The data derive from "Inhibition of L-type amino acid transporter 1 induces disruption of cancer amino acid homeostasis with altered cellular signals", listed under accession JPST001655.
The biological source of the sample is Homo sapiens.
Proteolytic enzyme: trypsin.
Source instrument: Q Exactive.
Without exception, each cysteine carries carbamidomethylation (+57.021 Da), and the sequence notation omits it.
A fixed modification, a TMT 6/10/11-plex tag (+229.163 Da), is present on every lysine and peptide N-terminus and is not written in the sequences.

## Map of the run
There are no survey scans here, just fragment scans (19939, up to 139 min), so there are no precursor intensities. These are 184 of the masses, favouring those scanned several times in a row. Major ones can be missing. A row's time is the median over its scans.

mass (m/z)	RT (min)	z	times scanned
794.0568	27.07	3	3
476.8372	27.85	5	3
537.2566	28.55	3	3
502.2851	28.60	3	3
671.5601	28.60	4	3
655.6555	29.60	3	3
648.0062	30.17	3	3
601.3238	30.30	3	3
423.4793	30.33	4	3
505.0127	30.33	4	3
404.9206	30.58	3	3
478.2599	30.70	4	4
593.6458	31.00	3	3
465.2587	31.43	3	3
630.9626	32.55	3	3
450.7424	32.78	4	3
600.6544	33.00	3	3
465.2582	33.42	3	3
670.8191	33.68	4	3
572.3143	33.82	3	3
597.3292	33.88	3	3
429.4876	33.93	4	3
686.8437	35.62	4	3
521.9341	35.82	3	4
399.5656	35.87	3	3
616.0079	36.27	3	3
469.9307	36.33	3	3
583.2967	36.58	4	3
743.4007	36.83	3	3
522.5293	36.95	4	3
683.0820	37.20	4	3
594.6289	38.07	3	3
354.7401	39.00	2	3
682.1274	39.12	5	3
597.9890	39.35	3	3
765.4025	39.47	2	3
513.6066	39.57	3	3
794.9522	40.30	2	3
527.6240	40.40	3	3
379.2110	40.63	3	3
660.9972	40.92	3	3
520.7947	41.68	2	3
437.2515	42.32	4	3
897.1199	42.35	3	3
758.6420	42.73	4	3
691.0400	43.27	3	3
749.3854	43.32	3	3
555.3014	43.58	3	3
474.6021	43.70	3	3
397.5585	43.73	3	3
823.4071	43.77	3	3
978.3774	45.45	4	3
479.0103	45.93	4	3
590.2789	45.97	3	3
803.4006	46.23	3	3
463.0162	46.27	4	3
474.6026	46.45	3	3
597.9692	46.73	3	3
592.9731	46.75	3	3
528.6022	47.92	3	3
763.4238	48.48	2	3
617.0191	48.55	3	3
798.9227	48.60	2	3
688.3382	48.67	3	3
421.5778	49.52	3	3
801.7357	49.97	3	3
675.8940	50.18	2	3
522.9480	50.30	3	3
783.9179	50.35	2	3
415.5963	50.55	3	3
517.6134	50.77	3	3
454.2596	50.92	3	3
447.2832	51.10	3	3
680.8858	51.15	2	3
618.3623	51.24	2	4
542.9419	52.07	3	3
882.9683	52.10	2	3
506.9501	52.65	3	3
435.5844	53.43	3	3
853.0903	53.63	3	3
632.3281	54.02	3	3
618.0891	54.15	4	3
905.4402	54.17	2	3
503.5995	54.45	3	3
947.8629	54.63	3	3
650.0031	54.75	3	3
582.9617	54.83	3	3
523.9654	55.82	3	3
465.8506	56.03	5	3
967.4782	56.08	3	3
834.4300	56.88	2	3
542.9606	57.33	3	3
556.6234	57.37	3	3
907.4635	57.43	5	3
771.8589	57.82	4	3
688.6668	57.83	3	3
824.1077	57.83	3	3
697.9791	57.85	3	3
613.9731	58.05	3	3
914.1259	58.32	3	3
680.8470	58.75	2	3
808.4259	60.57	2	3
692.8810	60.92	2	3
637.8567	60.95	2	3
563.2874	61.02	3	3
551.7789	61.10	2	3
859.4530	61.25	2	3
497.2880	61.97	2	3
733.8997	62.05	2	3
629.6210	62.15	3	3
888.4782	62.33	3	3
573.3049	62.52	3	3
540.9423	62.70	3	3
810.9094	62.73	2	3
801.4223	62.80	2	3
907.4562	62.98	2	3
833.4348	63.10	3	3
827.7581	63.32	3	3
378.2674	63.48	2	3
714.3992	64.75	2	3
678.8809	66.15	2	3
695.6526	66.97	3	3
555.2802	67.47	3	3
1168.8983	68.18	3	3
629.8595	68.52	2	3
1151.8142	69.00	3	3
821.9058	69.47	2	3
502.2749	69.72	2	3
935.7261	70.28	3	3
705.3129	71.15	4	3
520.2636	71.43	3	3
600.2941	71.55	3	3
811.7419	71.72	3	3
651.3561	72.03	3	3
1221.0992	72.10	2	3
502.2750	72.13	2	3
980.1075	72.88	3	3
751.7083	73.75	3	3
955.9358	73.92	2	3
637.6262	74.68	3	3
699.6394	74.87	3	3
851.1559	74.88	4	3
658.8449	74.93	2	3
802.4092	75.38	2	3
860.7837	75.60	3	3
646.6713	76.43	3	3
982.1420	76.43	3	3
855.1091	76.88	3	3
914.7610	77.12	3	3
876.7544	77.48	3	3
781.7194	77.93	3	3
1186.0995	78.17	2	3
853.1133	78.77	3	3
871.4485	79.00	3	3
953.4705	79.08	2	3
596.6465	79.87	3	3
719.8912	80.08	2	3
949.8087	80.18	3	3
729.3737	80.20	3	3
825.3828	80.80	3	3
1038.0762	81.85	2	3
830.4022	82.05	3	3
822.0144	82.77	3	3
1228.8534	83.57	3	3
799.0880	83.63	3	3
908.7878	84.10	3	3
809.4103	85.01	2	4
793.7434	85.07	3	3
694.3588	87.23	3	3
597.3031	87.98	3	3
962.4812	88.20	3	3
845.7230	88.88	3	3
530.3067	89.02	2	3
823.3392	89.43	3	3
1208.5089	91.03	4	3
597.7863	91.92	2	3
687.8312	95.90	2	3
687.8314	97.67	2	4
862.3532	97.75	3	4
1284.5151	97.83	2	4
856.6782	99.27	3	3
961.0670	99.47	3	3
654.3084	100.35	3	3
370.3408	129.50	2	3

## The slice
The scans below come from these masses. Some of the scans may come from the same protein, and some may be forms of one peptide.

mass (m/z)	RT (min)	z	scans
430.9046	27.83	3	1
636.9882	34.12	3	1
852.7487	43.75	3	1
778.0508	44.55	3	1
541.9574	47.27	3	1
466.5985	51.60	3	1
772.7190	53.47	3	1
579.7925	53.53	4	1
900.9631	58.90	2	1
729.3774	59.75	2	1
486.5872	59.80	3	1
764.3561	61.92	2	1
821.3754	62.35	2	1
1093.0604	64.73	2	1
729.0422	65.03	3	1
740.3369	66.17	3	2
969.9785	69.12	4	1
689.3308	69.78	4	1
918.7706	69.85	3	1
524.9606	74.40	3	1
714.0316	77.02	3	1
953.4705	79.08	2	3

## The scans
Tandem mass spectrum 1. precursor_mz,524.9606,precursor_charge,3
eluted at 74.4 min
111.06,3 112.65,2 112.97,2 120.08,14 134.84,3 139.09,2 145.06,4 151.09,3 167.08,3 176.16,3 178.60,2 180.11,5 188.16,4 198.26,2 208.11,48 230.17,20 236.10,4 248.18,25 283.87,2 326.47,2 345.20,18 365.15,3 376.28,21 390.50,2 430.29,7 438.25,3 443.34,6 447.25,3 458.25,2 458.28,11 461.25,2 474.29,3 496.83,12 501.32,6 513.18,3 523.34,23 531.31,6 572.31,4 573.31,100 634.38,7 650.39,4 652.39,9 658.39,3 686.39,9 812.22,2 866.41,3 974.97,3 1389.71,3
Matched peaks: 523.34 (y2+), 376.28 (y1+), 230.17 (whole tag), 120.08 (imm(F)), 652.39 (y3+), 634.38 (y3-H2O+), 430.29 (b2+)
Peptide call: SLVSTM(ox)GEFK
Probability: 40%
Lower-ranked matches: something unlisted, probability 60%

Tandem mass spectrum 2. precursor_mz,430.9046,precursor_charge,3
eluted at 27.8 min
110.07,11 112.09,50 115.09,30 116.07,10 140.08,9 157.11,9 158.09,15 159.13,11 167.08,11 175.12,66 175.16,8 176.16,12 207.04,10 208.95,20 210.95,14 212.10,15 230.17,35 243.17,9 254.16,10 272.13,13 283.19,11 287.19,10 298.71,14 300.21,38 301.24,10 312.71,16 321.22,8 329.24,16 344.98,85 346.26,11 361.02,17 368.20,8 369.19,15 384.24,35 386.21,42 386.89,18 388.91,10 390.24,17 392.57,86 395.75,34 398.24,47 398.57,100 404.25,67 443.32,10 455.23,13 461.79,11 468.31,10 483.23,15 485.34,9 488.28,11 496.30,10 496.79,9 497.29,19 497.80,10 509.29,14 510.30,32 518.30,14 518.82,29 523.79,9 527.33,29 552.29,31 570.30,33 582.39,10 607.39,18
Matched peaks: 175.12 (y1+), 112.09 (imm(R-NH3)), 398.24 (precursor-H3PO4+++), 386.21 (y3+), 230.17 (whole tag), 552.29 (y5-H3PO4+), 329.24 (b1+), 312.71 (b3-NH3++), 369.19 (y3-NH3+), 158.09 (y1-NH3+), 455.23 (y4-H3PO4+), 272.13 (y2-NH3+), 301.24 (a1+), 468.31 (b2-NH3+), 243.17 (b2++), 157.11 (y1-H2O+), 485.34 (b2+), 321.22 (b3++), 368.20 (y3-H2O+)
Peptide call: VRRPS(ph)PNR
Probability: 99%

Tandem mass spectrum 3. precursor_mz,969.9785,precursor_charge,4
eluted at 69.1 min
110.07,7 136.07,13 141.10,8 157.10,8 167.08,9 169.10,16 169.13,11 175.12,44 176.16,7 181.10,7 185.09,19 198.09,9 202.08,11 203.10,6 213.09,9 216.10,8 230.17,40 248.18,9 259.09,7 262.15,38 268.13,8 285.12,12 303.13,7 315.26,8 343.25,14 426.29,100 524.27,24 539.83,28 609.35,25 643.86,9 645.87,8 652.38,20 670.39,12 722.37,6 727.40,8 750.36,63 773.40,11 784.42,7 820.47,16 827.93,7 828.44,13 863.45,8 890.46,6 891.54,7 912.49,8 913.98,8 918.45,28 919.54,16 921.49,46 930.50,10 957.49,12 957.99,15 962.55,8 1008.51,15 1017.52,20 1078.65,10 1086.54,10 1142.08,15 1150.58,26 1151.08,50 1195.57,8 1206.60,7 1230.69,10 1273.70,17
Matched peaks: 426.29 (b2-H3PO4+), 750.36 (b4+), 1151.08 (y21++ iso1), 175.12 (y1+), 230.17 (whole tag), 539.83 (y9++), 918.45 (b6+), 1150.58 (y21++), 609.35 (y5+), 524.27 (b2+), 652.38 (b4-H3PO4+), 1017.52 (b7+), 185.09 (int(PS)), 1273.70 (y11-NH3+), 820.47 (b6-H3PO4+), 169.10 (int(PA)), 919.54 (b7-H3PO4+), 957.99 (y17++ iso1), 1142.08 (y21-NH3++), 343.25 (b1+), 136.07 (imm(Y)), 828.44 (y14++ iso1), 285.12 (int(SNT-H2O)), 957.49 (y17++), 202.08 (int(SN)), 1086.54 (b8-H2O+), 1078.65 (y9+), 213.09 (int(PD)), 167.08 (int(PS-H2O)), 198.09 (int(NT-H2O)), 645.87 (y11++), 216.10 (int(NT)), 863.45 (y15++), 157.10 (int(PS-CO)), 913.98 (y16++), 315.26 (a1+), 727.40 (y12++), 141.10 (int(PA-CO)), 962.55 (y8-NH3+), 784.42 (y13++), 827.93 (y14++), 303.13 (int(SNT)), 110.07 (imm(H)), 259.09 (int(EE)), 1206.60 (y22-NH3++), 890.46 (a6+), 203.10 (int(TT)), 722.37 (a4+)
Peptide call: IT(ph)PEPAVSNTEEPSTTSTASNYPDVLTRPSLHR
Probability: 99%

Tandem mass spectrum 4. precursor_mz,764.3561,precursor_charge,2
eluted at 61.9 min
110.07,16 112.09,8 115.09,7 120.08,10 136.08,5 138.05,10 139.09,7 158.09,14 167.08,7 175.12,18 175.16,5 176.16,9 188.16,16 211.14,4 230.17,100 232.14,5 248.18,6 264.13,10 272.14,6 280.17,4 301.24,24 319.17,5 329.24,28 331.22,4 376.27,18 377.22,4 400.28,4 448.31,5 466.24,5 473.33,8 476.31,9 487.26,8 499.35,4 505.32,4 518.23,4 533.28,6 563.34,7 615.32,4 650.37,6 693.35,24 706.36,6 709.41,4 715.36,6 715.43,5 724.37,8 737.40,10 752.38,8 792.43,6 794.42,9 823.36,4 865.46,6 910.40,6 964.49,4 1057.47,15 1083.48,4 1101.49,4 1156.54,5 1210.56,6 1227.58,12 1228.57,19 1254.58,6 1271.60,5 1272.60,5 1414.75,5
Matched peaks: 230.17 (whole tag), 329.24 (b1+), 301.24 (a1+), 175.12 (y1+), 158.09 (y1-NH3+), 737.40 (b5+), 120.08 (imm(F)), 476.31 (b2+), 794.42 (b6+), 112.09 (imm(R-NH3)), 563.34 (b3+), 715.36 (precursor-H3PO4++), 650.37 (b4+), 319.17 (y3+), 466.24 (y4+), 448.31 (a2+), 232.14 (y2+), 709.41 (a5+), 964.49 (b8-H3PO4+), 1101.49 (y11-H3PO4+)
Peptide call: VFSSSGTS(ph)FSGR
Probability: 75%
Lower-ranked matches: VFSSSGT(ph)SFSGR, probability 25%

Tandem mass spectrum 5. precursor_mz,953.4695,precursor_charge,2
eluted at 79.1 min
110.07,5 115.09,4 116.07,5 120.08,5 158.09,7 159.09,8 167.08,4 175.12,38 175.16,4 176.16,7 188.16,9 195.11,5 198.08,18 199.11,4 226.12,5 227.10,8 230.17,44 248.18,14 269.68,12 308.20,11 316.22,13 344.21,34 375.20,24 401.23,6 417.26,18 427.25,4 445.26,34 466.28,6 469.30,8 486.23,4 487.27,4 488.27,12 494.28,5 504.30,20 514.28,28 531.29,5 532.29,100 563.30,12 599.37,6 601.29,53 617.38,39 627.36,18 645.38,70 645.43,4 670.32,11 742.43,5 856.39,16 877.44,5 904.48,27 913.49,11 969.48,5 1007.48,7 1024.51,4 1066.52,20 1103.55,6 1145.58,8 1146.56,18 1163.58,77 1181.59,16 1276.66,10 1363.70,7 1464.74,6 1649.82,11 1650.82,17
Matched peaks: 532.29 (b3+), 1163.58 (y10-H3PO4+), 645.38 (b4+), 601.29 (y5+), 230.17 (whole tag), 617.38 (a4+), 175.12 (y1+), 344.21 (b1+), 445.26 (b2+), 514.28 (b3-H2O+), 904.48 (precursor-H3PO4++), 375.20 (y3+), 1066.52 (y9-H3PO4+), 504.30 (a3+), 417.26 (a2+), 627.36 (b4-H2O+), 856.39 (y7-H3PO4+), 316.22 (a1+), 308.20 (int(LPP)), 670.32 (y6-H3PO4+), 1276.66 (y11-H3PO4+), 159.09 (imm(W)), 227.10 (int(PE)), 1363.70 (y12-H3PO4+), 158.09 (y1-NH3+), 1464.74 (y13-H3PO4+), 742.43 (b5+), 969.48 (y8-H3PO4+), 195.11 (int(PP)), 494.28 (int(PPLW)), 427.25 (b2-H2O+), 199.11 (int(PE-CO)), 486.23 (y4-H2O+)
Peptide call: NTSLPPLWS(ph)PEAER
Probability: 99%

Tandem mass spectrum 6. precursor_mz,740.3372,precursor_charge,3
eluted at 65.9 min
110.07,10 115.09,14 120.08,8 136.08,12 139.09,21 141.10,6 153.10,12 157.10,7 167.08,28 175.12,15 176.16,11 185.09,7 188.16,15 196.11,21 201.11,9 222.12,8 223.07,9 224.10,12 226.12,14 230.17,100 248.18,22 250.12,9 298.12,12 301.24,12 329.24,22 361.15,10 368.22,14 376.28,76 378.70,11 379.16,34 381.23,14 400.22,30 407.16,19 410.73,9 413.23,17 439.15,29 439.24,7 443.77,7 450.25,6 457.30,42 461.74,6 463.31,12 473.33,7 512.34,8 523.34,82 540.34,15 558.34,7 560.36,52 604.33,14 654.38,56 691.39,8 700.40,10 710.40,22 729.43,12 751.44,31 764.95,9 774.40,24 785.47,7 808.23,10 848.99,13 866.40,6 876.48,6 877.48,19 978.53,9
Matched peaks: 230.17 (whole tag), 523.34 (y2+), 376.28 (y1+), 654.38 (y3+), 457.30 (b2+), 751.44 (y4+), 774.40 (b5-H3PO4+), 329.24 (b1+), 877.48 (y6-H3PO4+), 540.34 (b3-CH4SO+), 604.33 (b3+), 301.24 (a1+), 410.73 (y5-H3PO4++), 978.53 (y7-H3PO4+), 120.08 (imm(F)), 439.24 (y6-H3PO4++)
Peptide call: VQM(ox)TS(ph)PSSTGS(ph)PMFK
Probability: 75%
Lower-ranked matches: VQM(ox)T(ph)SPSSTGS(ph)PMFK, probability 15%

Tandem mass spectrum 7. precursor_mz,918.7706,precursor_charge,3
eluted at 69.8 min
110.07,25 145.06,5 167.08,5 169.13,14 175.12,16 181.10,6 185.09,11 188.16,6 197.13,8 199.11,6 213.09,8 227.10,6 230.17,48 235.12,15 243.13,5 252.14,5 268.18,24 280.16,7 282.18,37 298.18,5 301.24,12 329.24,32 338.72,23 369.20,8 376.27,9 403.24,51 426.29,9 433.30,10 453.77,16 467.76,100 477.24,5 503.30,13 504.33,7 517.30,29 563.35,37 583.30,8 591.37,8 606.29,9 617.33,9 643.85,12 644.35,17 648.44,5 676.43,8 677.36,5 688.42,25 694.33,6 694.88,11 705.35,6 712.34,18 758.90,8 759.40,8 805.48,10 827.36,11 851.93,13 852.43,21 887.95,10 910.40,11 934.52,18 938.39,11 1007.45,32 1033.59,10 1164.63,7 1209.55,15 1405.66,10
Matched peaks: 467.76 (b6++), 403.24 (b5++), 230.17 (whole tag), 563.35 (b3+), 282.18 (b3++), 329.24 (b1+), 1007.45 (y9-H3PO4+), 517.30 (b7++), 110.07 (imm(H)), 338.72 (b4++), 934.52 (b6+), 712.34 (y6+), 175.12 (y1+), 1209.55 (y11-H3PO4+), 235.12 (int(PH)), 169.13 (int(PV-CO)), 301.24 (a1+), 827.36 (y7+), 185.09 (int(SP)), 910.40 (y8-H3PO4+), 1033.59 (b7+), 805.48 (b5+), 1405.66 (y13-H3PO4+), 617.33 (b9-H2O++), 606.29 (int(PHLEE)), 426.29 (b2+), 369.20 (y3+), 197.13 (int(PV)), 583.30 (y5+), 676.43 (b4+), 280.16 (int(PVT-H2O)), 1164.63 (b8+), 181.10 (int(TP-H2O)), 694.33 (y6-H2O+), 705.35 (int(PHLEEV)), 199.11 (int(TP)), 477.24 (int(PHLE)), 243.13 (int(LE)), 167.08 (int(SP-H2O)), 298.18 (int(PVT)), 648.44 (a4+)
Peptide call: VPHLEEVMSPVTTPT(ph)DEDVGHR
Probability: 90%
Lower-ranked matches: VPHLEEVMSPVTT(ph)PTDEDVGHR, probability 5%

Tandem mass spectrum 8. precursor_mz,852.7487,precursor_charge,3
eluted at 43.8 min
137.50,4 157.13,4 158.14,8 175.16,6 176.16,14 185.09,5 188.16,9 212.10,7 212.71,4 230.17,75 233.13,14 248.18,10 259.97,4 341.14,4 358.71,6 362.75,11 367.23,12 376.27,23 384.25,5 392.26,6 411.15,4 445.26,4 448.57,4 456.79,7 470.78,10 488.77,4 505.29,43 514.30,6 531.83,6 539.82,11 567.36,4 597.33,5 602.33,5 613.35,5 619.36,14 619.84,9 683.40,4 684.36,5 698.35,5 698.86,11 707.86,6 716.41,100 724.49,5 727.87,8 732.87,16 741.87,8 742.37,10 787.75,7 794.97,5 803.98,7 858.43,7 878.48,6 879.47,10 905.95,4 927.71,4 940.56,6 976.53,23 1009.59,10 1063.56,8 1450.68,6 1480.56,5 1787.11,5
Matched peaks: 716.41 (y4+), 230.17 (whole tag), 505.29 (b5-H3PO4++), 376.27 (y1+), 976.53 (y6+), 619.36 (y3+), 367.23 (b1+), 362.75 (b2++), 742.37 (b9-H3PO4++ iso1), 879.47 (y5+), 1009.59 (b5-H3PO4+), 470.78 (b4++), 1063.56 (y7+), 741.87 (b9-H3PO4++), 212.10 (int(PN)), 358.71 (y4++), 940.56 (b4+), 185.09 (int(SP)), 724.49 (b2+), 698.35 (b8-H3PO4++), 602.33 (y3-NH3+), 341.14 (int(PNE)), 488.77 (y6++)
Peptide call: HKSES(ph)PCESPYPNEK
Probability: 98%

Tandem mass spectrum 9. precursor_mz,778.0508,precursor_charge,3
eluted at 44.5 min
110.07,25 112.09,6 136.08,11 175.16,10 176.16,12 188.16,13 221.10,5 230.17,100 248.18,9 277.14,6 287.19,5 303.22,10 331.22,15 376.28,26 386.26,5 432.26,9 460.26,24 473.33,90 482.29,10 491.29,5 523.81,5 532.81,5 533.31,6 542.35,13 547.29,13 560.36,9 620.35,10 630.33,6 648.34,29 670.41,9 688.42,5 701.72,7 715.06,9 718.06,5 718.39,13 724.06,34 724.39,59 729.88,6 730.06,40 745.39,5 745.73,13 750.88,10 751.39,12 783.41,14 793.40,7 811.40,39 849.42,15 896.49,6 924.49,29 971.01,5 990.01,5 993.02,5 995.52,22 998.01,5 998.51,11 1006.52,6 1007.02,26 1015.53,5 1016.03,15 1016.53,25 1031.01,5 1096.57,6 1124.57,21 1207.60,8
Matched peaks: 230.17 (whole tag), 473.33 (y2+), 811.40 (b5+), 648.34 (b4+), 924.49 (b6+), 376.28 (y1+), 110.07 (imm(H)), 460.26 (b2+), 995.52 (b7+), 1124.57 (b8+), 331.22 (b1+), 783.41 (a5+), 745.73 (precursor-H3PO4+++ iso1), 547.29 (b3+), 542.35 (y3-H3PO4+), 136.08 (imm(Y)), 303.22 (a1+), 482.29 (y6-H3PO4++), 620.35 (a4+), 432.26 (a2+), 670.41 (y4-H3PO4+), 1207.60 (b9-CH4SO+), 793.40 (b5-H2O+), 630.33 (b4-H2O+), 112.09 (imm(R-NH3)), 896.49 (a6+), 1096.57 (a8+), 745.39 (precursor-H3PO4+++)
Peptide call: TESTYLAEM(ox)HRQS(ph)PK
Probability: 99%

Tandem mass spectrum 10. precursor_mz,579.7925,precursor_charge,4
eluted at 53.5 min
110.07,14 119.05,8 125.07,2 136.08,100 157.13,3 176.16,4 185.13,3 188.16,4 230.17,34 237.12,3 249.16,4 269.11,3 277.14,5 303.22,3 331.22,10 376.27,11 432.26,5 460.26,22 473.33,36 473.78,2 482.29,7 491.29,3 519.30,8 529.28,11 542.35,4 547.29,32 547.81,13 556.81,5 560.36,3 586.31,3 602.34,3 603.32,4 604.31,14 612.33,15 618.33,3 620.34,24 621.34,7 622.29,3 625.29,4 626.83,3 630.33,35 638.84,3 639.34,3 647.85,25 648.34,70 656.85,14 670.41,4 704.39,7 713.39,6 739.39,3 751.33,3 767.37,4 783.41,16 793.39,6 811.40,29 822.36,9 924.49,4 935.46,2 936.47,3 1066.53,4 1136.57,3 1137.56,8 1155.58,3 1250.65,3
Against scan 9, the neutral mass is about 15.99 Da lighter. The peaks in common include scan 9's b1+, b2+, b3+, b4+, b5+, b6+, y1+ and y2+.
Matched peaks: 136.08 (imm(Y)), 648.34 (b4+), 473.33 (y2+), 630.33 (b4-H2O+), 230.17 (whole tag), 547.29 (b3+), 811.40 (b5+), 647.85 (y9-H3PO4++), 620.34 (a4+), 460.26 (b2+), 783.41 (a5+), 612.33 (y8-H3PO4++), 110.07 (imm(H)), 547.81 (y7-H3PO4++), 376.27 (y1+), 529.28 (b3-H2O+), 331.22 (b1+), 519.30 (a3+), 704.39 (y10-H3PO4++), 482.29 (y6-H3PO4++), 793.39 (b5-H2O+), 432.26 (a2+), 542.35 (y3-H3PO4+), 924.49 (b6+), 670.41 (y4-H3PO4+), 157.13 (int(LA-CO)), 303.22 (a1+), 269.11 (int(MH)), 185.13 (int(LA))
Peptide call: TESTYLAEMHRQS(ph)PK
Probability: 99%

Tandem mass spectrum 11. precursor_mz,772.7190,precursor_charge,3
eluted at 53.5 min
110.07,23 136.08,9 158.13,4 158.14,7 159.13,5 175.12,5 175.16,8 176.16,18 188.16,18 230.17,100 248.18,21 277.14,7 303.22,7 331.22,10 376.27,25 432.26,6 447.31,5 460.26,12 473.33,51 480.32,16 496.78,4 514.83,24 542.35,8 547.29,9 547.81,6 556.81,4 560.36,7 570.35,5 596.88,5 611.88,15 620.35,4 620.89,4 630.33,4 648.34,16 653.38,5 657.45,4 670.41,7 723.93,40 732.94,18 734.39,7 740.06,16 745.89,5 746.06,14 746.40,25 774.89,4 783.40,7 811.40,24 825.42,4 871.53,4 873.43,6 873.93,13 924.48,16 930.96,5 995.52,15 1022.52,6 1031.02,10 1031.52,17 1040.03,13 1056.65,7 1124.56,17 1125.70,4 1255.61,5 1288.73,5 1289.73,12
The same neutral mass as scan 10, in a different charge state and at about the same time. The peaks in common include that scan's b1+, b2+, b3+, b4+, b5+, b6+, y1+ and y2+.
Matched peaks: 230.17 (whole tag), 473.33 (y2+), 376.27 (y1+), 811.40 (b5+), 110.07 (imm(H)), 1124.56 (b8+), 648.34 (b4+), 740.06 (precursor-H3PO4+++), 924.48 (b6+), 995.52 (b7+), 460.26 (b2+), 331.22 (b1+), 136.08 (imm(Y)), 547.29 (b3+), 542.35 (y3-H3PO4+), 783.40 (a5+), 670.41 (y4-H3PO4+), 303.22 (a1+), 547.81 (y7-H3PO4++), 873.43 (b13-H3PO4++), 432.26 (a2+), 1255.61 (b9+), 630.33 (b4-H2O+), 774.89 (b11++), 620.35 (a4+)
Peptide call: TESTYLAEMHRQS(ph)PK
Probability: 99%

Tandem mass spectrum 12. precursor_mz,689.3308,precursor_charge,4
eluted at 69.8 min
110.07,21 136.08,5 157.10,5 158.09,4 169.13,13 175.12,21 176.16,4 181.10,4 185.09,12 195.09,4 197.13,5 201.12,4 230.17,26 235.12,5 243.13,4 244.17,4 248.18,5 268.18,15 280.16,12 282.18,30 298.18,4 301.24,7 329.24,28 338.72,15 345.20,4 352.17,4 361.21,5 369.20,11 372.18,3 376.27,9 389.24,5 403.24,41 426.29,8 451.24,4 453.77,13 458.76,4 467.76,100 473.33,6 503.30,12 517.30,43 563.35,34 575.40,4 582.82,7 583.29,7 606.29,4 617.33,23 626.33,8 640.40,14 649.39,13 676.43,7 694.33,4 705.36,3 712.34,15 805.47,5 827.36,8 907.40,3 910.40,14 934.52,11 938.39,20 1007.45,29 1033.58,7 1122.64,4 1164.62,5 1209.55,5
The same neutral mass as scan 7, in a different charge state and at about the same time. Recurring here: scan 7's b7+, b7++, b8+, y1+, y3+, y5+, y6+ and y7+.
Matched peaks: 467.76 (b6++), 517.30 (b7++), 403.24 (b5++), 563.35 (b3+), 282.18 (b3++), 1007.45 (y9-H3PO4+), 329.24 (b1+), 230.17 (whole tag), 617.33 (b9-H2O++), 175.12 (y1+), 110.07 (imm(H)), 712.34 (y6+), 338.72 (b4++), 910.40 (y8-H3PO4+), 169.13 (int(PV-CO)), 280.16 (int(PVT-H2O)), 185.09 (int(SP)), 369.20 (y3+), 934.52 (b6+), 626.33 (b9++), 426.29 (b2+), 827.36 (y7+), 676.43 (b4+), 301.24 (a1+), 582.82 (b8++), 583.29 (y5+), 1033.58 (b7+), 197.13 (int(PV)), 805.47 (b5+), 1209.55 (y11-H3PO4+), 157.10 (int(VG)), 235.12 (int(PH)), 1164.62 (b8+), 458.76 (b6-H2O++), 606.29 (int(PHLEE)), 694.33 (y6-H2O+), 243.13 (int(LE)), 201.12 (int(VT)), 352.17 (y3-NH3+), 298.18 (int(PVT)), 195.09 (int(GH)), 158.09 (y1-NH3+), 451.24 (y4-NH3+), 705.36 (int(PHLEEV)), 372.18 (int(LEE))
Peptide call: VPHLEEVMSPVTTPT(ph)DEDVGHR
Probability: 90%
Lower-ranked matches: VPHLEEVMSPVTT(ph)PTDEDVGHR, probability 5%

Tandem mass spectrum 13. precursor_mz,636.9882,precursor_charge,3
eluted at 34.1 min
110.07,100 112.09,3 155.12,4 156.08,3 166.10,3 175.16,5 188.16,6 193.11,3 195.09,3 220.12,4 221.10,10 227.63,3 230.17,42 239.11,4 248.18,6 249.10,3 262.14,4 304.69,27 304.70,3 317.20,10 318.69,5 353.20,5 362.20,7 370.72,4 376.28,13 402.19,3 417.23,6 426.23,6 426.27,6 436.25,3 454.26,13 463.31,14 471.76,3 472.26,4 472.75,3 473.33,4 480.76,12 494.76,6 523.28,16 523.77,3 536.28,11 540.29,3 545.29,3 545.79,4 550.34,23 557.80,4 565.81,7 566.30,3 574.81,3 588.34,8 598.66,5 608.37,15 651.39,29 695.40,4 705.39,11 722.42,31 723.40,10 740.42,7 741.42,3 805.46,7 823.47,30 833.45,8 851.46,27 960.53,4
Matched peaks: 110.07 (imm(H)), 230.17 (whole tag), 722.42 (y5+), 823.47 (y6+), 651.39 (y4+), 851.46 (b6-H3PO4+), 550.34 (y3+), 523.28 (b3-H3PO4+), 463.31 (y2+), 454.26 (b2+), 376.28 (y1+), 480.76 (y7++), 536.28 (y8-NH3++), 317.20 (b1+), 221.10 (int(HT-H2O)), 723.40 (b5-H3PO4+), 362.20 (b5-H3PO4++), 805.46 (y6-H2O+), 426.23 (b6-H3PO4++), 494.76 (b7-H3PO4++), 426.27 (a2+), 318.69 (b4-H3PO4++), 262.14 (b3-H3PO4++), 545.79 (b8-H3PO4++ iso1), 960.53 (y7+), 472.26 (y7-NH3++), 239.11 (int(HT)), 436.25 (b2-H2O+), 545.29 (b8-H3PO4++), 227.63 (b2++), 471.76 (y7-H2O++), 402.19 (b5-H2O++)
Peptide call: SHS(ph)LSQHTATSSK
Probability: 98%

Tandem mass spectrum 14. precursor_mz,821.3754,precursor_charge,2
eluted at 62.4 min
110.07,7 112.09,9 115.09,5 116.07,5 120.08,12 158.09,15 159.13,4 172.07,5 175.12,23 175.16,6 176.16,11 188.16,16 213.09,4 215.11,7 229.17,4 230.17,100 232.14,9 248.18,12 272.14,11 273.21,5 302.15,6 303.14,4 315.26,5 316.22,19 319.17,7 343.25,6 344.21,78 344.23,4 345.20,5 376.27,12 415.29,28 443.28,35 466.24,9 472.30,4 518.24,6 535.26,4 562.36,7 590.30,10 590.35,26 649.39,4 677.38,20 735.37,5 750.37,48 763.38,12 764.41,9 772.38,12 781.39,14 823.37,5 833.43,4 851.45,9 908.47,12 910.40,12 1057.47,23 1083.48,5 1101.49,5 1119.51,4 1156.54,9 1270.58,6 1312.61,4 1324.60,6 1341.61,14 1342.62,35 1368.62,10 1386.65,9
Matched peaks: 230.17 (whole tag), 344.21 (b1+), 443.28 (b2+), 415.29 (a2+), 590.35 (b3+), 175.12 (y1+), 677.38 (b4+), 316.22 (a1+), 158.09 (y1-NH3+), 772.38 (precursor-H3PO4++), 120.08 (imm(F)), 908.47 (b7+), 466.24 (y4+), 764.41 (b5+), 232.14 (y2+), 112.09 (imm(R-NH3)), 851.45 (b6+), 215.11 (y2-NH3+), 319.17 (y3+), 562.36 (a3+), 302.15 (y3-NH3+), 1101.49 (y11-H3PO4+), 535.26 (y5-H3PO4+), 833.43 (b6-H2O+), 649.39 (a4+)
Peptide call: NVFSSSGTS(ph)FSGR
Probability: 90%
Lower-ranked matches: NVFSSSGT(ph)SFSGR, probability 10%

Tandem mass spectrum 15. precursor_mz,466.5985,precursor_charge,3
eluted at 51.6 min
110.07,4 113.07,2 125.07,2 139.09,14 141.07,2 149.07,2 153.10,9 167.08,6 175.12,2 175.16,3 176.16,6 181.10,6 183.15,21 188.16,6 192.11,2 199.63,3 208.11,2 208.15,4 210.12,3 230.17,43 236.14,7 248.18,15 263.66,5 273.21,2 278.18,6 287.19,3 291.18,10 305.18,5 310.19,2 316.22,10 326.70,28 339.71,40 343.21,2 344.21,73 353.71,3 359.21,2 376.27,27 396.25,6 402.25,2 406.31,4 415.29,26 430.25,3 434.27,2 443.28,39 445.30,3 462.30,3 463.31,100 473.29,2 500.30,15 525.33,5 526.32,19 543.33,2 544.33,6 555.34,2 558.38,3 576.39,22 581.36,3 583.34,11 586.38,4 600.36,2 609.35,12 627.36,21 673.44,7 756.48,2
Matched peaks: 463.31 (y2+), 344.21 (b1+), 230.17 (whole tag), 443.28 (b2+), 376.27 (y1+), 415.29 (a2+), 576.39 (y3+), 627.36 (b4-H3PO4+), 526.32 (b3-H2O+), 316.22 (a1+), 673.44 (y4+), 544.33 (b3+), 445.30 (y2-H2O+), 558.38 (y3-H2O+), 756.48 (y5-H3PO4+)
Peptide call: NVTT(ph)PISK
Probability: 95%

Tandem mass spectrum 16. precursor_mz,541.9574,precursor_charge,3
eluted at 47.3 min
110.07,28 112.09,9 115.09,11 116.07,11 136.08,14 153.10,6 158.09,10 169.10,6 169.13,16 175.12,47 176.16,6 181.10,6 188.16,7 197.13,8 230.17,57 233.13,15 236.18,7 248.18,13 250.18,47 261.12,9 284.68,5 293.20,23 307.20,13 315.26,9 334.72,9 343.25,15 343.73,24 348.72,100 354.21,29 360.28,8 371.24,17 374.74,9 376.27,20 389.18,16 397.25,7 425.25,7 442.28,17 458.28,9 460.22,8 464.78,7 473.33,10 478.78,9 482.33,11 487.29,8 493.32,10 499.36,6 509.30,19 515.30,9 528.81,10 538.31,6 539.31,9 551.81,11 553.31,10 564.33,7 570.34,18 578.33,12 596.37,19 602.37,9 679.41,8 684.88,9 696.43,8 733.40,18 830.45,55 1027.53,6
Matched peaks: 348.72 (b4-H3PO4++), 230.17 (whole tag), 830.45 (y7+), 250.18 (b2++), 175.12 (y1+), 354.21 (y3-NH3+), 509.30 (precursor-H3PO4+++), 596.37 (b3-NH3+), 733.40 (y6+), 570.34 (y5+), 442.28 (y4+), 371.24 (y3+), 169.13 (int(PV-CO)), 389.18 (int(PYQ)), 233.13 (int(PY-CO)), 343.25 (b1+), 136.08 (imm(Y)), 307.20 (b3++), 578.33 (b8-H3PO4++), 482.33 (b2-NH3+), 158.09 (y1-NH3+), 553.31 (y5-NH3+), 315.26 (a1+), 478.78 (b6-H3PO4++), 112.09 (imm(R-NH3)), 261.12 (int(PY)), 197.13 (int(PV)), 460.22 (int(PYQA)), 696.43 (b4-H3PO4+), 425.25 (y4-NH3+), 397.25 (b5-H3PO4++), 499.36 (b2+), 1027.53 (y9-H3PO4+), 169.10 (int(AP))
Peptide call: LRNT(ph)PYQAPVR
Probability: 99%

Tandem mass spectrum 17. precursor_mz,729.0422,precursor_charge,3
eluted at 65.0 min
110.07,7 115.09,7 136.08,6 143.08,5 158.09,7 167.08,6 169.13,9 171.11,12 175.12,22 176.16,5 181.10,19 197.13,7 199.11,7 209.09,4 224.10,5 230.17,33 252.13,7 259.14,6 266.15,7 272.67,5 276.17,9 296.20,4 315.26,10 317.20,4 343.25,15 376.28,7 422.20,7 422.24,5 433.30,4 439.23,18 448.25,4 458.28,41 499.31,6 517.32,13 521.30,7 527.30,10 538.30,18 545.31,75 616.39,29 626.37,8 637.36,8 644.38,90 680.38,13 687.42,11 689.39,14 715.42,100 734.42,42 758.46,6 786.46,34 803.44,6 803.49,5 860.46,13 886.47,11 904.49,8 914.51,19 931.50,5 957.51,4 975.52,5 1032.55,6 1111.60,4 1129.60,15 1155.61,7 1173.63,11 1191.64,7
Matched peaks: 715.42 (b5+), 644.38 (b4+), 545.31 (b3+), 734.42 (y6+), 458.28 (b2+), 786.46 (b6+), 230.17 (whole tag), 616.39 (a4+), 175.12 (y1+), 914.51 (b7+), 181.10 (int(PT-H2O)), 439.23 (y3+), 538.30 (y4+), 343.25 (b1+), 517.32 (a3+), 171.11 (int(VA)), 1173.63 (y11-H3PO4+), 687.42 (a5+), 527.30 (b3-H2O+), 315.26 (a1+), 276.17 (y2+), 169.13 (int(PV-CO)), 626.37 (b4-H2O+), 904.49 (y8-H3PO4+), 637.36 (y5+), 197.13 (int(PV)), 422.20 (y3-NH3+), 199.11 (int(PT)), 158.09 (y1-NH3+), 115.09 (int(AA-CO)), 259.14 (y2-NH3+), 803.44 (y7-H3PO4+), 136.08 (imm(Y)), 758.46 (a6+), 143.08 (int(AA)), 975.52 (y9-H3PO4+), 296.20 (int(PVV))
Peptide call: IDSVAAQPTATS(ph)PVVYTR
Probability: 95%

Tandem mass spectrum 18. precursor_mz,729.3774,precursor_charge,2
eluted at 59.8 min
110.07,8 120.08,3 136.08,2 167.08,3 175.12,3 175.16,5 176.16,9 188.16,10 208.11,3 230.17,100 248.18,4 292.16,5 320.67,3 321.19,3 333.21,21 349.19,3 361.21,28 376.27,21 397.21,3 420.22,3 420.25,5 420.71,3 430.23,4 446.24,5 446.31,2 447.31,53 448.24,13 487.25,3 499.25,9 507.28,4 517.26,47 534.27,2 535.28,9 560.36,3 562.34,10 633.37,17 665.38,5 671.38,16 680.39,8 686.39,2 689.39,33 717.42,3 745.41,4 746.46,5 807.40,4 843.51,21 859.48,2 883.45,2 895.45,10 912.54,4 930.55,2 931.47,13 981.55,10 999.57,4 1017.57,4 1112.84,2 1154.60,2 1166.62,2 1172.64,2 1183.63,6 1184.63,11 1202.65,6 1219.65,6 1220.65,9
Matched peaks: 230.17 (whole tag), 447.31 (y2+), 517.26 (b3-H3PO4+), 361.21 (b1+), 333.21 (a1+), 376.27 (y1+), 843.51 (y6+), 633.37 (y4+), 448.24 (b2+), 562.34 (y3+), 680.39 (precursor-H3PO4++), 420.25 (a2+), 746.46 (y5+), 999.57 (y8-H3PO4+), 912.54 (y7-H3PO4+), 430.23 (b2-H2O+), 397.21 (int(PLAD))
Peptide call: MSS(ph)PLADAK
Probability: 98%

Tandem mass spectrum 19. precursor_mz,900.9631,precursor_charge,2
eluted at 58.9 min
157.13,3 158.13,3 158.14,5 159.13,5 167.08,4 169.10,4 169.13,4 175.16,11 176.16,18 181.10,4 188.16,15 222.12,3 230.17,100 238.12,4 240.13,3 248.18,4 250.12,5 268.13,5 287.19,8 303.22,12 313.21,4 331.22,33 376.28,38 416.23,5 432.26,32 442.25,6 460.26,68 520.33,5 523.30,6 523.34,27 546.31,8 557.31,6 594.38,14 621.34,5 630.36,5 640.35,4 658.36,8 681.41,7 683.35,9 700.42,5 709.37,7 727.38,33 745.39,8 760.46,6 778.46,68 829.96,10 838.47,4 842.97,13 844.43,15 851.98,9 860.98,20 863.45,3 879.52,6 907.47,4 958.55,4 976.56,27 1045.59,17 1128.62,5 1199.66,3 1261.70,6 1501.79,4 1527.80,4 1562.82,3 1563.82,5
Matched peaks: 230.17 (whole tag), 460.26 (b2+), 778.46 (y5+), 376.28 (y1+), 331.22 (b1+), 727.38 (b5-H3PO4+), 432.26 (a2+), 523.34 (y2+), 976.56 (y7+), 1045.59 (y8-H3PO4+), 594.38 (y3+), 303.22 (a1+), 851.98 (precursor-H3PO4++), 658.36 (b4+), 681.41 (y4+), 557.31 (b3+), 760.46 (y5-H2O+), 879.52 (y6+), 442.25 (b2-H2O+), 523.30 (y8-H3PO4++), 630.36 (a4+), 640.35 (b4-H2O+), 958.55 (y7-H2O+)
Peptide call: TEPTS(ph)PTPSAFK
Probability: 98%

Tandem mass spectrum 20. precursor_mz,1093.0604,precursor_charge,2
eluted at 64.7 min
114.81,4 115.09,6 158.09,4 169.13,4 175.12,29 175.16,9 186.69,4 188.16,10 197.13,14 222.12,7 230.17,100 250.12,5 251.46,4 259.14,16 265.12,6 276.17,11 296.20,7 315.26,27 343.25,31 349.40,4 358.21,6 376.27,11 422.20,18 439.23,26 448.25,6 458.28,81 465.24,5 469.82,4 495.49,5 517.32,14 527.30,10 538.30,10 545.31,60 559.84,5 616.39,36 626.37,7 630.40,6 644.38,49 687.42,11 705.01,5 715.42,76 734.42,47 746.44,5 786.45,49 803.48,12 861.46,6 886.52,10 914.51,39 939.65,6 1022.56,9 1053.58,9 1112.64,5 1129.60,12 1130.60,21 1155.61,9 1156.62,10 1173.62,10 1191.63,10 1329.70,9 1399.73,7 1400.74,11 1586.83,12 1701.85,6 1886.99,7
The same neutral mass as scan 17, at another charge and at about the same time. Shared peaks include scan 17's b5+, b6+, b7+, y1+, y2+, y3+, y4+ and y6+.
Matched peaks: 230.17 (whole tag), 458.28 (b2+), 715.42 (b5+), 545.31 (b3+), 644.38 (b4+), 786.45 (b6+), 734.42 (y6+), 914.51 (b7+), 616.39 (a4+), 343.25 (b1+), 175.12 (y1+), 315.26 (a1+), 439.23 (y3+), 422.20 (y3-NH3+), 259.14 (y2-NH3+), 197.13 (int(PV)), 517.32 (a3+), 276.17 (y2+), 687.42 (a5+), 538.30 (y4+), 1173.62 (y11-H3PO4+), 886.52 (a7+), 527.30 (b3-H2O+), 626.37 (b4-H2O+), 296.20 (int(PVV)), 265.12 (int(YT)), 158.09 (y1-NH3+), 169.13 (int(PV-CO))
Peptide call: IDSVAAQPTATS(ph)PVVYTR
Probability: 70%
Lower-ranked matches: IDSVAAQPT(ph)ATSPVVYTR, probability 15%; IDSVAAQPTAT(ph)SPVVYTR, probability 10%

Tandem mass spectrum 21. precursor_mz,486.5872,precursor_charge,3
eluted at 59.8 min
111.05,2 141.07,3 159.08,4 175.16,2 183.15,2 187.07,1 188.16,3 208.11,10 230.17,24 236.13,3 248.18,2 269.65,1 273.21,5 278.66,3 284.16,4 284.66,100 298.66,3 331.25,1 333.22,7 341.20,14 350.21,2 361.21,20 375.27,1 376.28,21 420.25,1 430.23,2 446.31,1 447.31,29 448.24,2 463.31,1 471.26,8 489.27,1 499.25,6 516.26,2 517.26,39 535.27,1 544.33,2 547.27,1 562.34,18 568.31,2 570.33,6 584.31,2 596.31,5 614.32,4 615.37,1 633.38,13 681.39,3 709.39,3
Same neutral mass as scan 18, in a different charge state and at about the same time. Shared peaks include scan 18's b1+, b2+, y1+, y2+, y3+ and y4+.
Matched peaks: 517.26 (b3-H3PO4+), 447.31 (y2+), 230.17 (whole tag), 376.28 (y1+), 361.21 (b1+), 562.34 (y3+), 633.38 (y4+), 333.22 (a1+), 614.32 (b4-H3PO4+), 159.08 (int(AD-CO)), 544.33 (y3-H2O+), 448.24 (b2+), 430.23 (b2-H2O+), 187.07 (int(AD)), 420.25 (a2+), 615.37 (y4-H2O+)
Peptide call: MSS(ph)PLADAK
Probability: 98%

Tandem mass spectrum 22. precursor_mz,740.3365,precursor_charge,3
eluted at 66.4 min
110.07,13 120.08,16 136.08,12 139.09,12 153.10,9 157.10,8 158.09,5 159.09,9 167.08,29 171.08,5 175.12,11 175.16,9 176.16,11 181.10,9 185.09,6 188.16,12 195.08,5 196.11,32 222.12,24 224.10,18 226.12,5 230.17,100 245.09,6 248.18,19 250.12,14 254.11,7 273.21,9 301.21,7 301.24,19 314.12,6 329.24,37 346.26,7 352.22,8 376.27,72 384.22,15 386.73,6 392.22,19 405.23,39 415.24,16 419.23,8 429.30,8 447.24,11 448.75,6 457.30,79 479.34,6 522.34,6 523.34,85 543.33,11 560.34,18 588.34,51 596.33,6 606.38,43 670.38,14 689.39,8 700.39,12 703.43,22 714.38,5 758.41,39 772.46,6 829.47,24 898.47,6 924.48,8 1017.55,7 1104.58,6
Matched peaks: 230.17 (whole tag), 523.34 (y2+), 457.30 (b2+), 376.27 (y1+), 588.34 (b3+), 606.38 (y3-CH4SO+), 758.41 (b5-H3PO4+), 329.24 (b1+), 167.08 (int(PS-H2O)), 703.43 (y4-CH4SO+), 301.24 (a1+), 560.34 (a3+), 120.08 (imm(F)), 384.22 (y4++), 670.38 (y3+), 447.24 (y6-H3PO4++), 352.22 (y4-CH4SO++), 429.30 (a2+), 689.39 (b4+), 157.10 (int(PS-CO)), 245.09 (int(PM(ox))), 185.09 (int(PS))
Peptide call: VQMTS(ph)PSSTGS(ph)PM(ox)FK
Probability: 75%
Lower-ranked matches: VQMTS(ph)PSST(ph)GSPM(ox)FK, probability 5%; VQMTS(ph)PSS(ph)TGSPM(ox)FK, probability 5%; VQMTS(ph)PS(ph)STGSPM(ox)FK, probability 5%

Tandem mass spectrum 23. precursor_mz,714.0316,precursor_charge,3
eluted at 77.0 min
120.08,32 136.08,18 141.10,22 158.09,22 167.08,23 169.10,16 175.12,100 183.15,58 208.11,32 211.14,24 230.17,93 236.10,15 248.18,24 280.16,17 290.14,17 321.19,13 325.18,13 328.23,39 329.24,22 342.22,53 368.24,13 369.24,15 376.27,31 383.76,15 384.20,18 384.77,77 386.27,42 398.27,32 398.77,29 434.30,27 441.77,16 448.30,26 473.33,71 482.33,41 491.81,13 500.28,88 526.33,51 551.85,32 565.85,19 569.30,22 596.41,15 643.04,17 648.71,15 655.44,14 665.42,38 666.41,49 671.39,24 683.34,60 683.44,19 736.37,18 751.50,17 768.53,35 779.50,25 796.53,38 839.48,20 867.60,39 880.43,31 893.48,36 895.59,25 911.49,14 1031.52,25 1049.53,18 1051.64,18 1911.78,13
Matched peaks: 175.12 (y1+), 230.17 (whole tag), 500.28 (y4+), 683.34 (y6-H3PO4+), 183.15 (int(IP-CO)), 342.22 (b4++), 526.33 (b8-H3PO4++), 666.41 (b4-NH3+), 386.27 (b1+), 482.33 (b2-NH3+), 867.60 (a6+), 796.53 (b5+), 893.48 (y8-H3PO4+), 768.53 (a5+), 398.77 (b5++), 448.30 (b6++), 779.50 (b5-NH3+), 895.59 (b6+), 211.14 (int(IP)), 569.30 (y5-H3PO4+), 158.09 (y1-NH3+), 683.44 (b4+), 1051.64 (b8-H3PO4+), 290.14 (y2+), 596.41 (b3+), 655.44 (a4+), 491.81 (b7++), 325.18 (int(PLN))
Peptide call: RIPSIVSS(ph)PLNS(ph)PLDR
Probability: 95%

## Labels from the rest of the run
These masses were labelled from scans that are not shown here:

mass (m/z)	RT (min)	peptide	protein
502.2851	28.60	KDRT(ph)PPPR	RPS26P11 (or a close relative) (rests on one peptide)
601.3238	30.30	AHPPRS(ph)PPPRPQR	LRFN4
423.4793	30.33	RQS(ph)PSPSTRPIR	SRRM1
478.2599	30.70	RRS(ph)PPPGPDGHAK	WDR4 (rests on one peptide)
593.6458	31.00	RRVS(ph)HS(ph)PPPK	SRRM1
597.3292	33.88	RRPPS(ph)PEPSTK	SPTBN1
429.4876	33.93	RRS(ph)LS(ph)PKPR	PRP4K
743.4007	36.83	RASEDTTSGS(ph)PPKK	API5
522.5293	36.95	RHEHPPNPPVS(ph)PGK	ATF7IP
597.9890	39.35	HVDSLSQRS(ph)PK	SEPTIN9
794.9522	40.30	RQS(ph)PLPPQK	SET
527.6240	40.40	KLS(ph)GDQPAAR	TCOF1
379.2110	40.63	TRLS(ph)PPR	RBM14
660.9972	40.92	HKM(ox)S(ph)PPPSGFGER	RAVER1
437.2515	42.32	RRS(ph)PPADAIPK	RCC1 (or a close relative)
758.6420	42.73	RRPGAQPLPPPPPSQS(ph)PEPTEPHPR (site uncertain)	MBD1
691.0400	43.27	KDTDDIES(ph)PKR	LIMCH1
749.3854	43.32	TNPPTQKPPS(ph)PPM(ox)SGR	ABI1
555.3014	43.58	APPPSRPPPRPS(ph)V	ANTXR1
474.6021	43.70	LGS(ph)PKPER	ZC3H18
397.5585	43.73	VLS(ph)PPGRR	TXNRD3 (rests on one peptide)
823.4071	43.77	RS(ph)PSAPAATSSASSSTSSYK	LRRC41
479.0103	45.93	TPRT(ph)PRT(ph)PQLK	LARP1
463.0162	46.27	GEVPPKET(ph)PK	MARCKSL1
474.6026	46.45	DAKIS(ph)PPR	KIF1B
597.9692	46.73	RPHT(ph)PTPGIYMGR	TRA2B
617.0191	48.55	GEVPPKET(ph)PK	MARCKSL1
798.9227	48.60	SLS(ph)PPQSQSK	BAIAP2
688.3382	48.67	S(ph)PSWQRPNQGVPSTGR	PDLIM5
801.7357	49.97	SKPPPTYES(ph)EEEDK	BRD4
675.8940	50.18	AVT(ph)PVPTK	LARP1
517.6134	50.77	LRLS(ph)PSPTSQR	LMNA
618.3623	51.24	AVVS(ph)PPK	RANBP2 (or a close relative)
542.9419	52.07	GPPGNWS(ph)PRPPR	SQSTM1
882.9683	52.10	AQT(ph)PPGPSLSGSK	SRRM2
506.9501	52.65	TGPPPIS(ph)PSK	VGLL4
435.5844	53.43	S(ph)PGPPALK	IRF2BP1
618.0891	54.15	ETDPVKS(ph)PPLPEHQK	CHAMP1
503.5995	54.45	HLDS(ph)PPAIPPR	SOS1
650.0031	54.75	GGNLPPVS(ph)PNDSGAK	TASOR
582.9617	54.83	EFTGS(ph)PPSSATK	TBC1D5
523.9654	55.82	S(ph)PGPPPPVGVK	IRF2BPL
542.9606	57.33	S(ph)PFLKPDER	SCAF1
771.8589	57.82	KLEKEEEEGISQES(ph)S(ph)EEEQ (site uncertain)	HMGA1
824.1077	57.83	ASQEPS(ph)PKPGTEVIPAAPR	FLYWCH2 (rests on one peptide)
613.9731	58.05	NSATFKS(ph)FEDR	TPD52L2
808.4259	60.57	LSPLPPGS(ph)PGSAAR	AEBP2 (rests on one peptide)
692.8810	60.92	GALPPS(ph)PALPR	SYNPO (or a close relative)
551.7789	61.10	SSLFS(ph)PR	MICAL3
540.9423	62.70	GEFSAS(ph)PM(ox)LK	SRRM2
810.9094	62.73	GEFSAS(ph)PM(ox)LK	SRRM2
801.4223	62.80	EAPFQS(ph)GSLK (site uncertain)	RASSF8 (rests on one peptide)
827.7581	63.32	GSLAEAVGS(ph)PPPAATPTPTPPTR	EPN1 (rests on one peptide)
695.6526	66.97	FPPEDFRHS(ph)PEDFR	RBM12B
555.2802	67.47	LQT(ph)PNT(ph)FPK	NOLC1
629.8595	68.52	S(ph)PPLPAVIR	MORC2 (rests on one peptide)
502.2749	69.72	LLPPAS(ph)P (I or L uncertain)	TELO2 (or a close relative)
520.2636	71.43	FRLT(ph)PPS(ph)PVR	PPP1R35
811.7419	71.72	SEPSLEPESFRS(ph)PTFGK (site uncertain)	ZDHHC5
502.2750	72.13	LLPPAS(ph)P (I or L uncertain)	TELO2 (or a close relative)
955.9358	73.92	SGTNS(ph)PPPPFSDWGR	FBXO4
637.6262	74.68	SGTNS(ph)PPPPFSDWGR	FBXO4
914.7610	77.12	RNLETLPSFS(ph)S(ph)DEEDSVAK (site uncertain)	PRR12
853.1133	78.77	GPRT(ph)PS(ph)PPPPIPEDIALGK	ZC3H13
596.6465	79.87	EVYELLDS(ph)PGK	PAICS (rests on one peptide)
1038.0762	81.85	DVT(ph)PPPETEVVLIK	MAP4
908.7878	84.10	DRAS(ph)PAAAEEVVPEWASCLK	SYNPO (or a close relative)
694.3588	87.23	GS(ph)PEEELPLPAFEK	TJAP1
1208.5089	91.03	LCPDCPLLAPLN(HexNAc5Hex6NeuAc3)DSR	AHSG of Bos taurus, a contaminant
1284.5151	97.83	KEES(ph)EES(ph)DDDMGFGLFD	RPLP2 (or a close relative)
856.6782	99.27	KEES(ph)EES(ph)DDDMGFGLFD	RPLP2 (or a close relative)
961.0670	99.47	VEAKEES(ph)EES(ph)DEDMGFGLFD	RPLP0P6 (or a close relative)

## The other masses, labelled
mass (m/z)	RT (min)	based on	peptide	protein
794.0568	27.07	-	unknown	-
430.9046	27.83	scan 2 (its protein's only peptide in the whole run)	VRRPS(ph)PNR	SPATA18 (rests on one peptide)
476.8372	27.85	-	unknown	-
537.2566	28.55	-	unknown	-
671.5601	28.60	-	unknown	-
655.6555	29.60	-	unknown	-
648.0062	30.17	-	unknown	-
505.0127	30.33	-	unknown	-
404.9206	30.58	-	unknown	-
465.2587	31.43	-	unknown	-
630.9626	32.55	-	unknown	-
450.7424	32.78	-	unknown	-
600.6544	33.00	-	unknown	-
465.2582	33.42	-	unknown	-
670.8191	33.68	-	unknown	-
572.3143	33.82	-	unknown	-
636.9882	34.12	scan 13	SHS(ph)LSQHTATSSK	NUP153
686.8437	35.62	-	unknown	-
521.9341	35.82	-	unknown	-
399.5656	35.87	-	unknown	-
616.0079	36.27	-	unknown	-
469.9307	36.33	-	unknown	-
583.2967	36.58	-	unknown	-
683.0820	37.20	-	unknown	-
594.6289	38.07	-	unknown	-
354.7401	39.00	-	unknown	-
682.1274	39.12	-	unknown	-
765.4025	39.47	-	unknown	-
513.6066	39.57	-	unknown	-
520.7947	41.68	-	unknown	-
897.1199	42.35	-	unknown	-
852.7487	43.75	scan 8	HKSES(ph)PCESPYPNEK	THOC2
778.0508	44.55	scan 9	TESTYLAEM(ox)HRQS(ph)PK	GRAMD1B
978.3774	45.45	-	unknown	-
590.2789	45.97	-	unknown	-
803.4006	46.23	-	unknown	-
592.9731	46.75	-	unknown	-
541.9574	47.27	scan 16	LRNT(ph)PYQAPVR	NUP153
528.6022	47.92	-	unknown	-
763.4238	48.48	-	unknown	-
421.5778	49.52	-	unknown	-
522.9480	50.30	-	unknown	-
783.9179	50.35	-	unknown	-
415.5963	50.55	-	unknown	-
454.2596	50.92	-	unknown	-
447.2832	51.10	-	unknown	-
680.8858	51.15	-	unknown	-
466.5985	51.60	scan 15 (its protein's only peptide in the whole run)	NVTT(ph)PISK	ASPM (rests on one peptide)
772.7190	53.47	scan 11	TESTYLAEMHRQS(ph)PK	GRAMD1B
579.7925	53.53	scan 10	TESTYLAEMHRQS(ph)PK	GRAMD1B
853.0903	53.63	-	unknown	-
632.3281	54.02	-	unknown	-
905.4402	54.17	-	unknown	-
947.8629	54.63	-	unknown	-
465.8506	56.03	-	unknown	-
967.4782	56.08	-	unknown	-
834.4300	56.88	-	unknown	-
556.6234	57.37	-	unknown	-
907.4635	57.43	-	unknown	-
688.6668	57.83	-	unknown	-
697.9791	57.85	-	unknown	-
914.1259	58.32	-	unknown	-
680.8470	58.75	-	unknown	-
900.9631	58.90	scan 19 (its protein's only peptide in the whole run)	TEPTS(ph)PTPSAFK	PROSER1 (rests on one peptide)
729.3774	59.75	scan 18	MSS(ph)PLADAK	NUP153
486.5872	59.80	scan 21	MSS(ph)PLADAK	NUP153
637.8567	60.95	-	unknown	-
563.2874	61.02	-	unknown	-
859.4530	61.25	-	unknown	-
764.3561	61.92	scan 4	VFSSSGTS(ph)FSGR (site uncertain)	NUP153
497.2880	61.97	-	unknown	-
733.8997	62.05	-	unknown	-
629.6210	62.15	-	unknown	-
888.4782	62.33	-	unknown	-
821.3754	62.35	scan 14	NVFSSSGTS(ph)FSGR (site uncertain)	NUP153
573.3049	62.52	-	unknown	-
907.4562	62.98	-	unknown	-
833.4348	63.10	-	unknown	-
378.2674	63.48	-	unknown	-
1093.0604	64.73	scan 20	IDSVAAQPTATS(ph)PVVYTR (site uncertain)	NUP153
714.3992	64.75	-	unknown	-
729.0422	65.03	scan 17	IDSVAAQPTATS(ph)PVVYTR	NUP153
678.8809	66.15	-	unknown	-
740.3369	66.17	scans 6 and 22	VQM(ox)TS(ph)PSSTGS(ph)PMFK (site uncertain)	NUP153
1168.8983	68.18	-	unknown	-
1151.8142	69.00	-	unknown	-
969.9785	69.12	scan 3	IT(ph)PEPAVSNTEEPSTTSTASNYPDVLTRPSLHR	NUP153
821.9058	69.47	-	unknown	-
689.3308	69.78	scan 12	VPHLEEVMSPVTTPT(ph)DEDVGHR (site uncertain)	GRAMD1B
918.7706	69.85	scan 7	VPHLEEVMSPVTTPT(ph)DEDVGHR (site uncertain)	GRAMD1B
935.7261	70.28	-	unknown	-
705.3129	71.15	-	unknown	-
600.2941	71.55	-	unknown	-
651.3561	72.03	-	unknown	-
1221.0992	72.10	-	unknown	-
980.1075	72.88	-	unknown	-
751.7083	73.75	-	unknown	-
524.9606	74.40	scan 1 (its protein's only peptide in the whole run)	SLVSTM(ox)GEFK (only a guess)	MXRA5, if the peptide is right (rests on one peptide)
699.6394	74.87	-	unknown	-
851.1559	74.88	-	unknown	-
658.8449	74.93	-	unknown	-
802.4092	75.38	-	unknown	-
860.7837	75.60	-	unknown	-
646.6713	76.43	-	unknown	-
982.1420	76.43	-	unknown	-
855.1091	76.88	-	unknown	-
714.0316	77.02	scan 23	RIPSIVSS(ph)PLNS(ph)PLDR	NUP153
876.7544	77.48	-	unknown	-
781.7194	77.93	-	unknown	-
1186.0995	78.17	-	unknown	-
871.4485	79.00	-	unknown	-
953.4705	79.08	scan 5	NTSLPPLWS(ph)PEAER	NUP153
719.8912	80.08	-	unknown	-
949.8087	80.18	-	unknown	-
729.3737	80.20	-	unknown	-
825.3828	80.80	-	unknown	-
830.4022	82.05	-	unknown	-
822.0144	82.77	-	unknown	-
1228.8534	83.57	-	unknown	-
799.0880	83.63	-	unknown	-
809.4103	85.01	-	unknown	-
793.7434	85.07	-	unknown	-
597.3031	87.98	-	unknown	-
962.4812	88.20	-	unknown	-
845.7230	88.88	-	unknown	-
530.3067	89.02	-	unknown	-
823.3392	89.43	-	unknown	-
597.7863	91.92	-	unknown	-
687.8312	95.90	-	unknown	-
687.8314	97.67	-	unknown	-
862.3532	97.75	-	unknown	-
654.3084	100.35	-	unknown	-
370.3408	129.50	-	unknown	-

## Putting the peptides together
- Scans 3, 4, 5, 6, 13, 14, 16, 17, 18, 20, 21, 22 and 23: 10 peptides of Nuclear pore complex protein Nup153 (NUP153, P49790). These scans cover residues 101-133, 201-227, 278-288, 318-342, 512-526, 622-639 and 1453-1465 of its 1475 residues.
- Scans 7, 9, 10, 11 and 12: 2 peptides of Protein Aster-B (GRAMD1B, Q3KR37). These scans cover residues 538-552 and 573-594 of its 738 residues.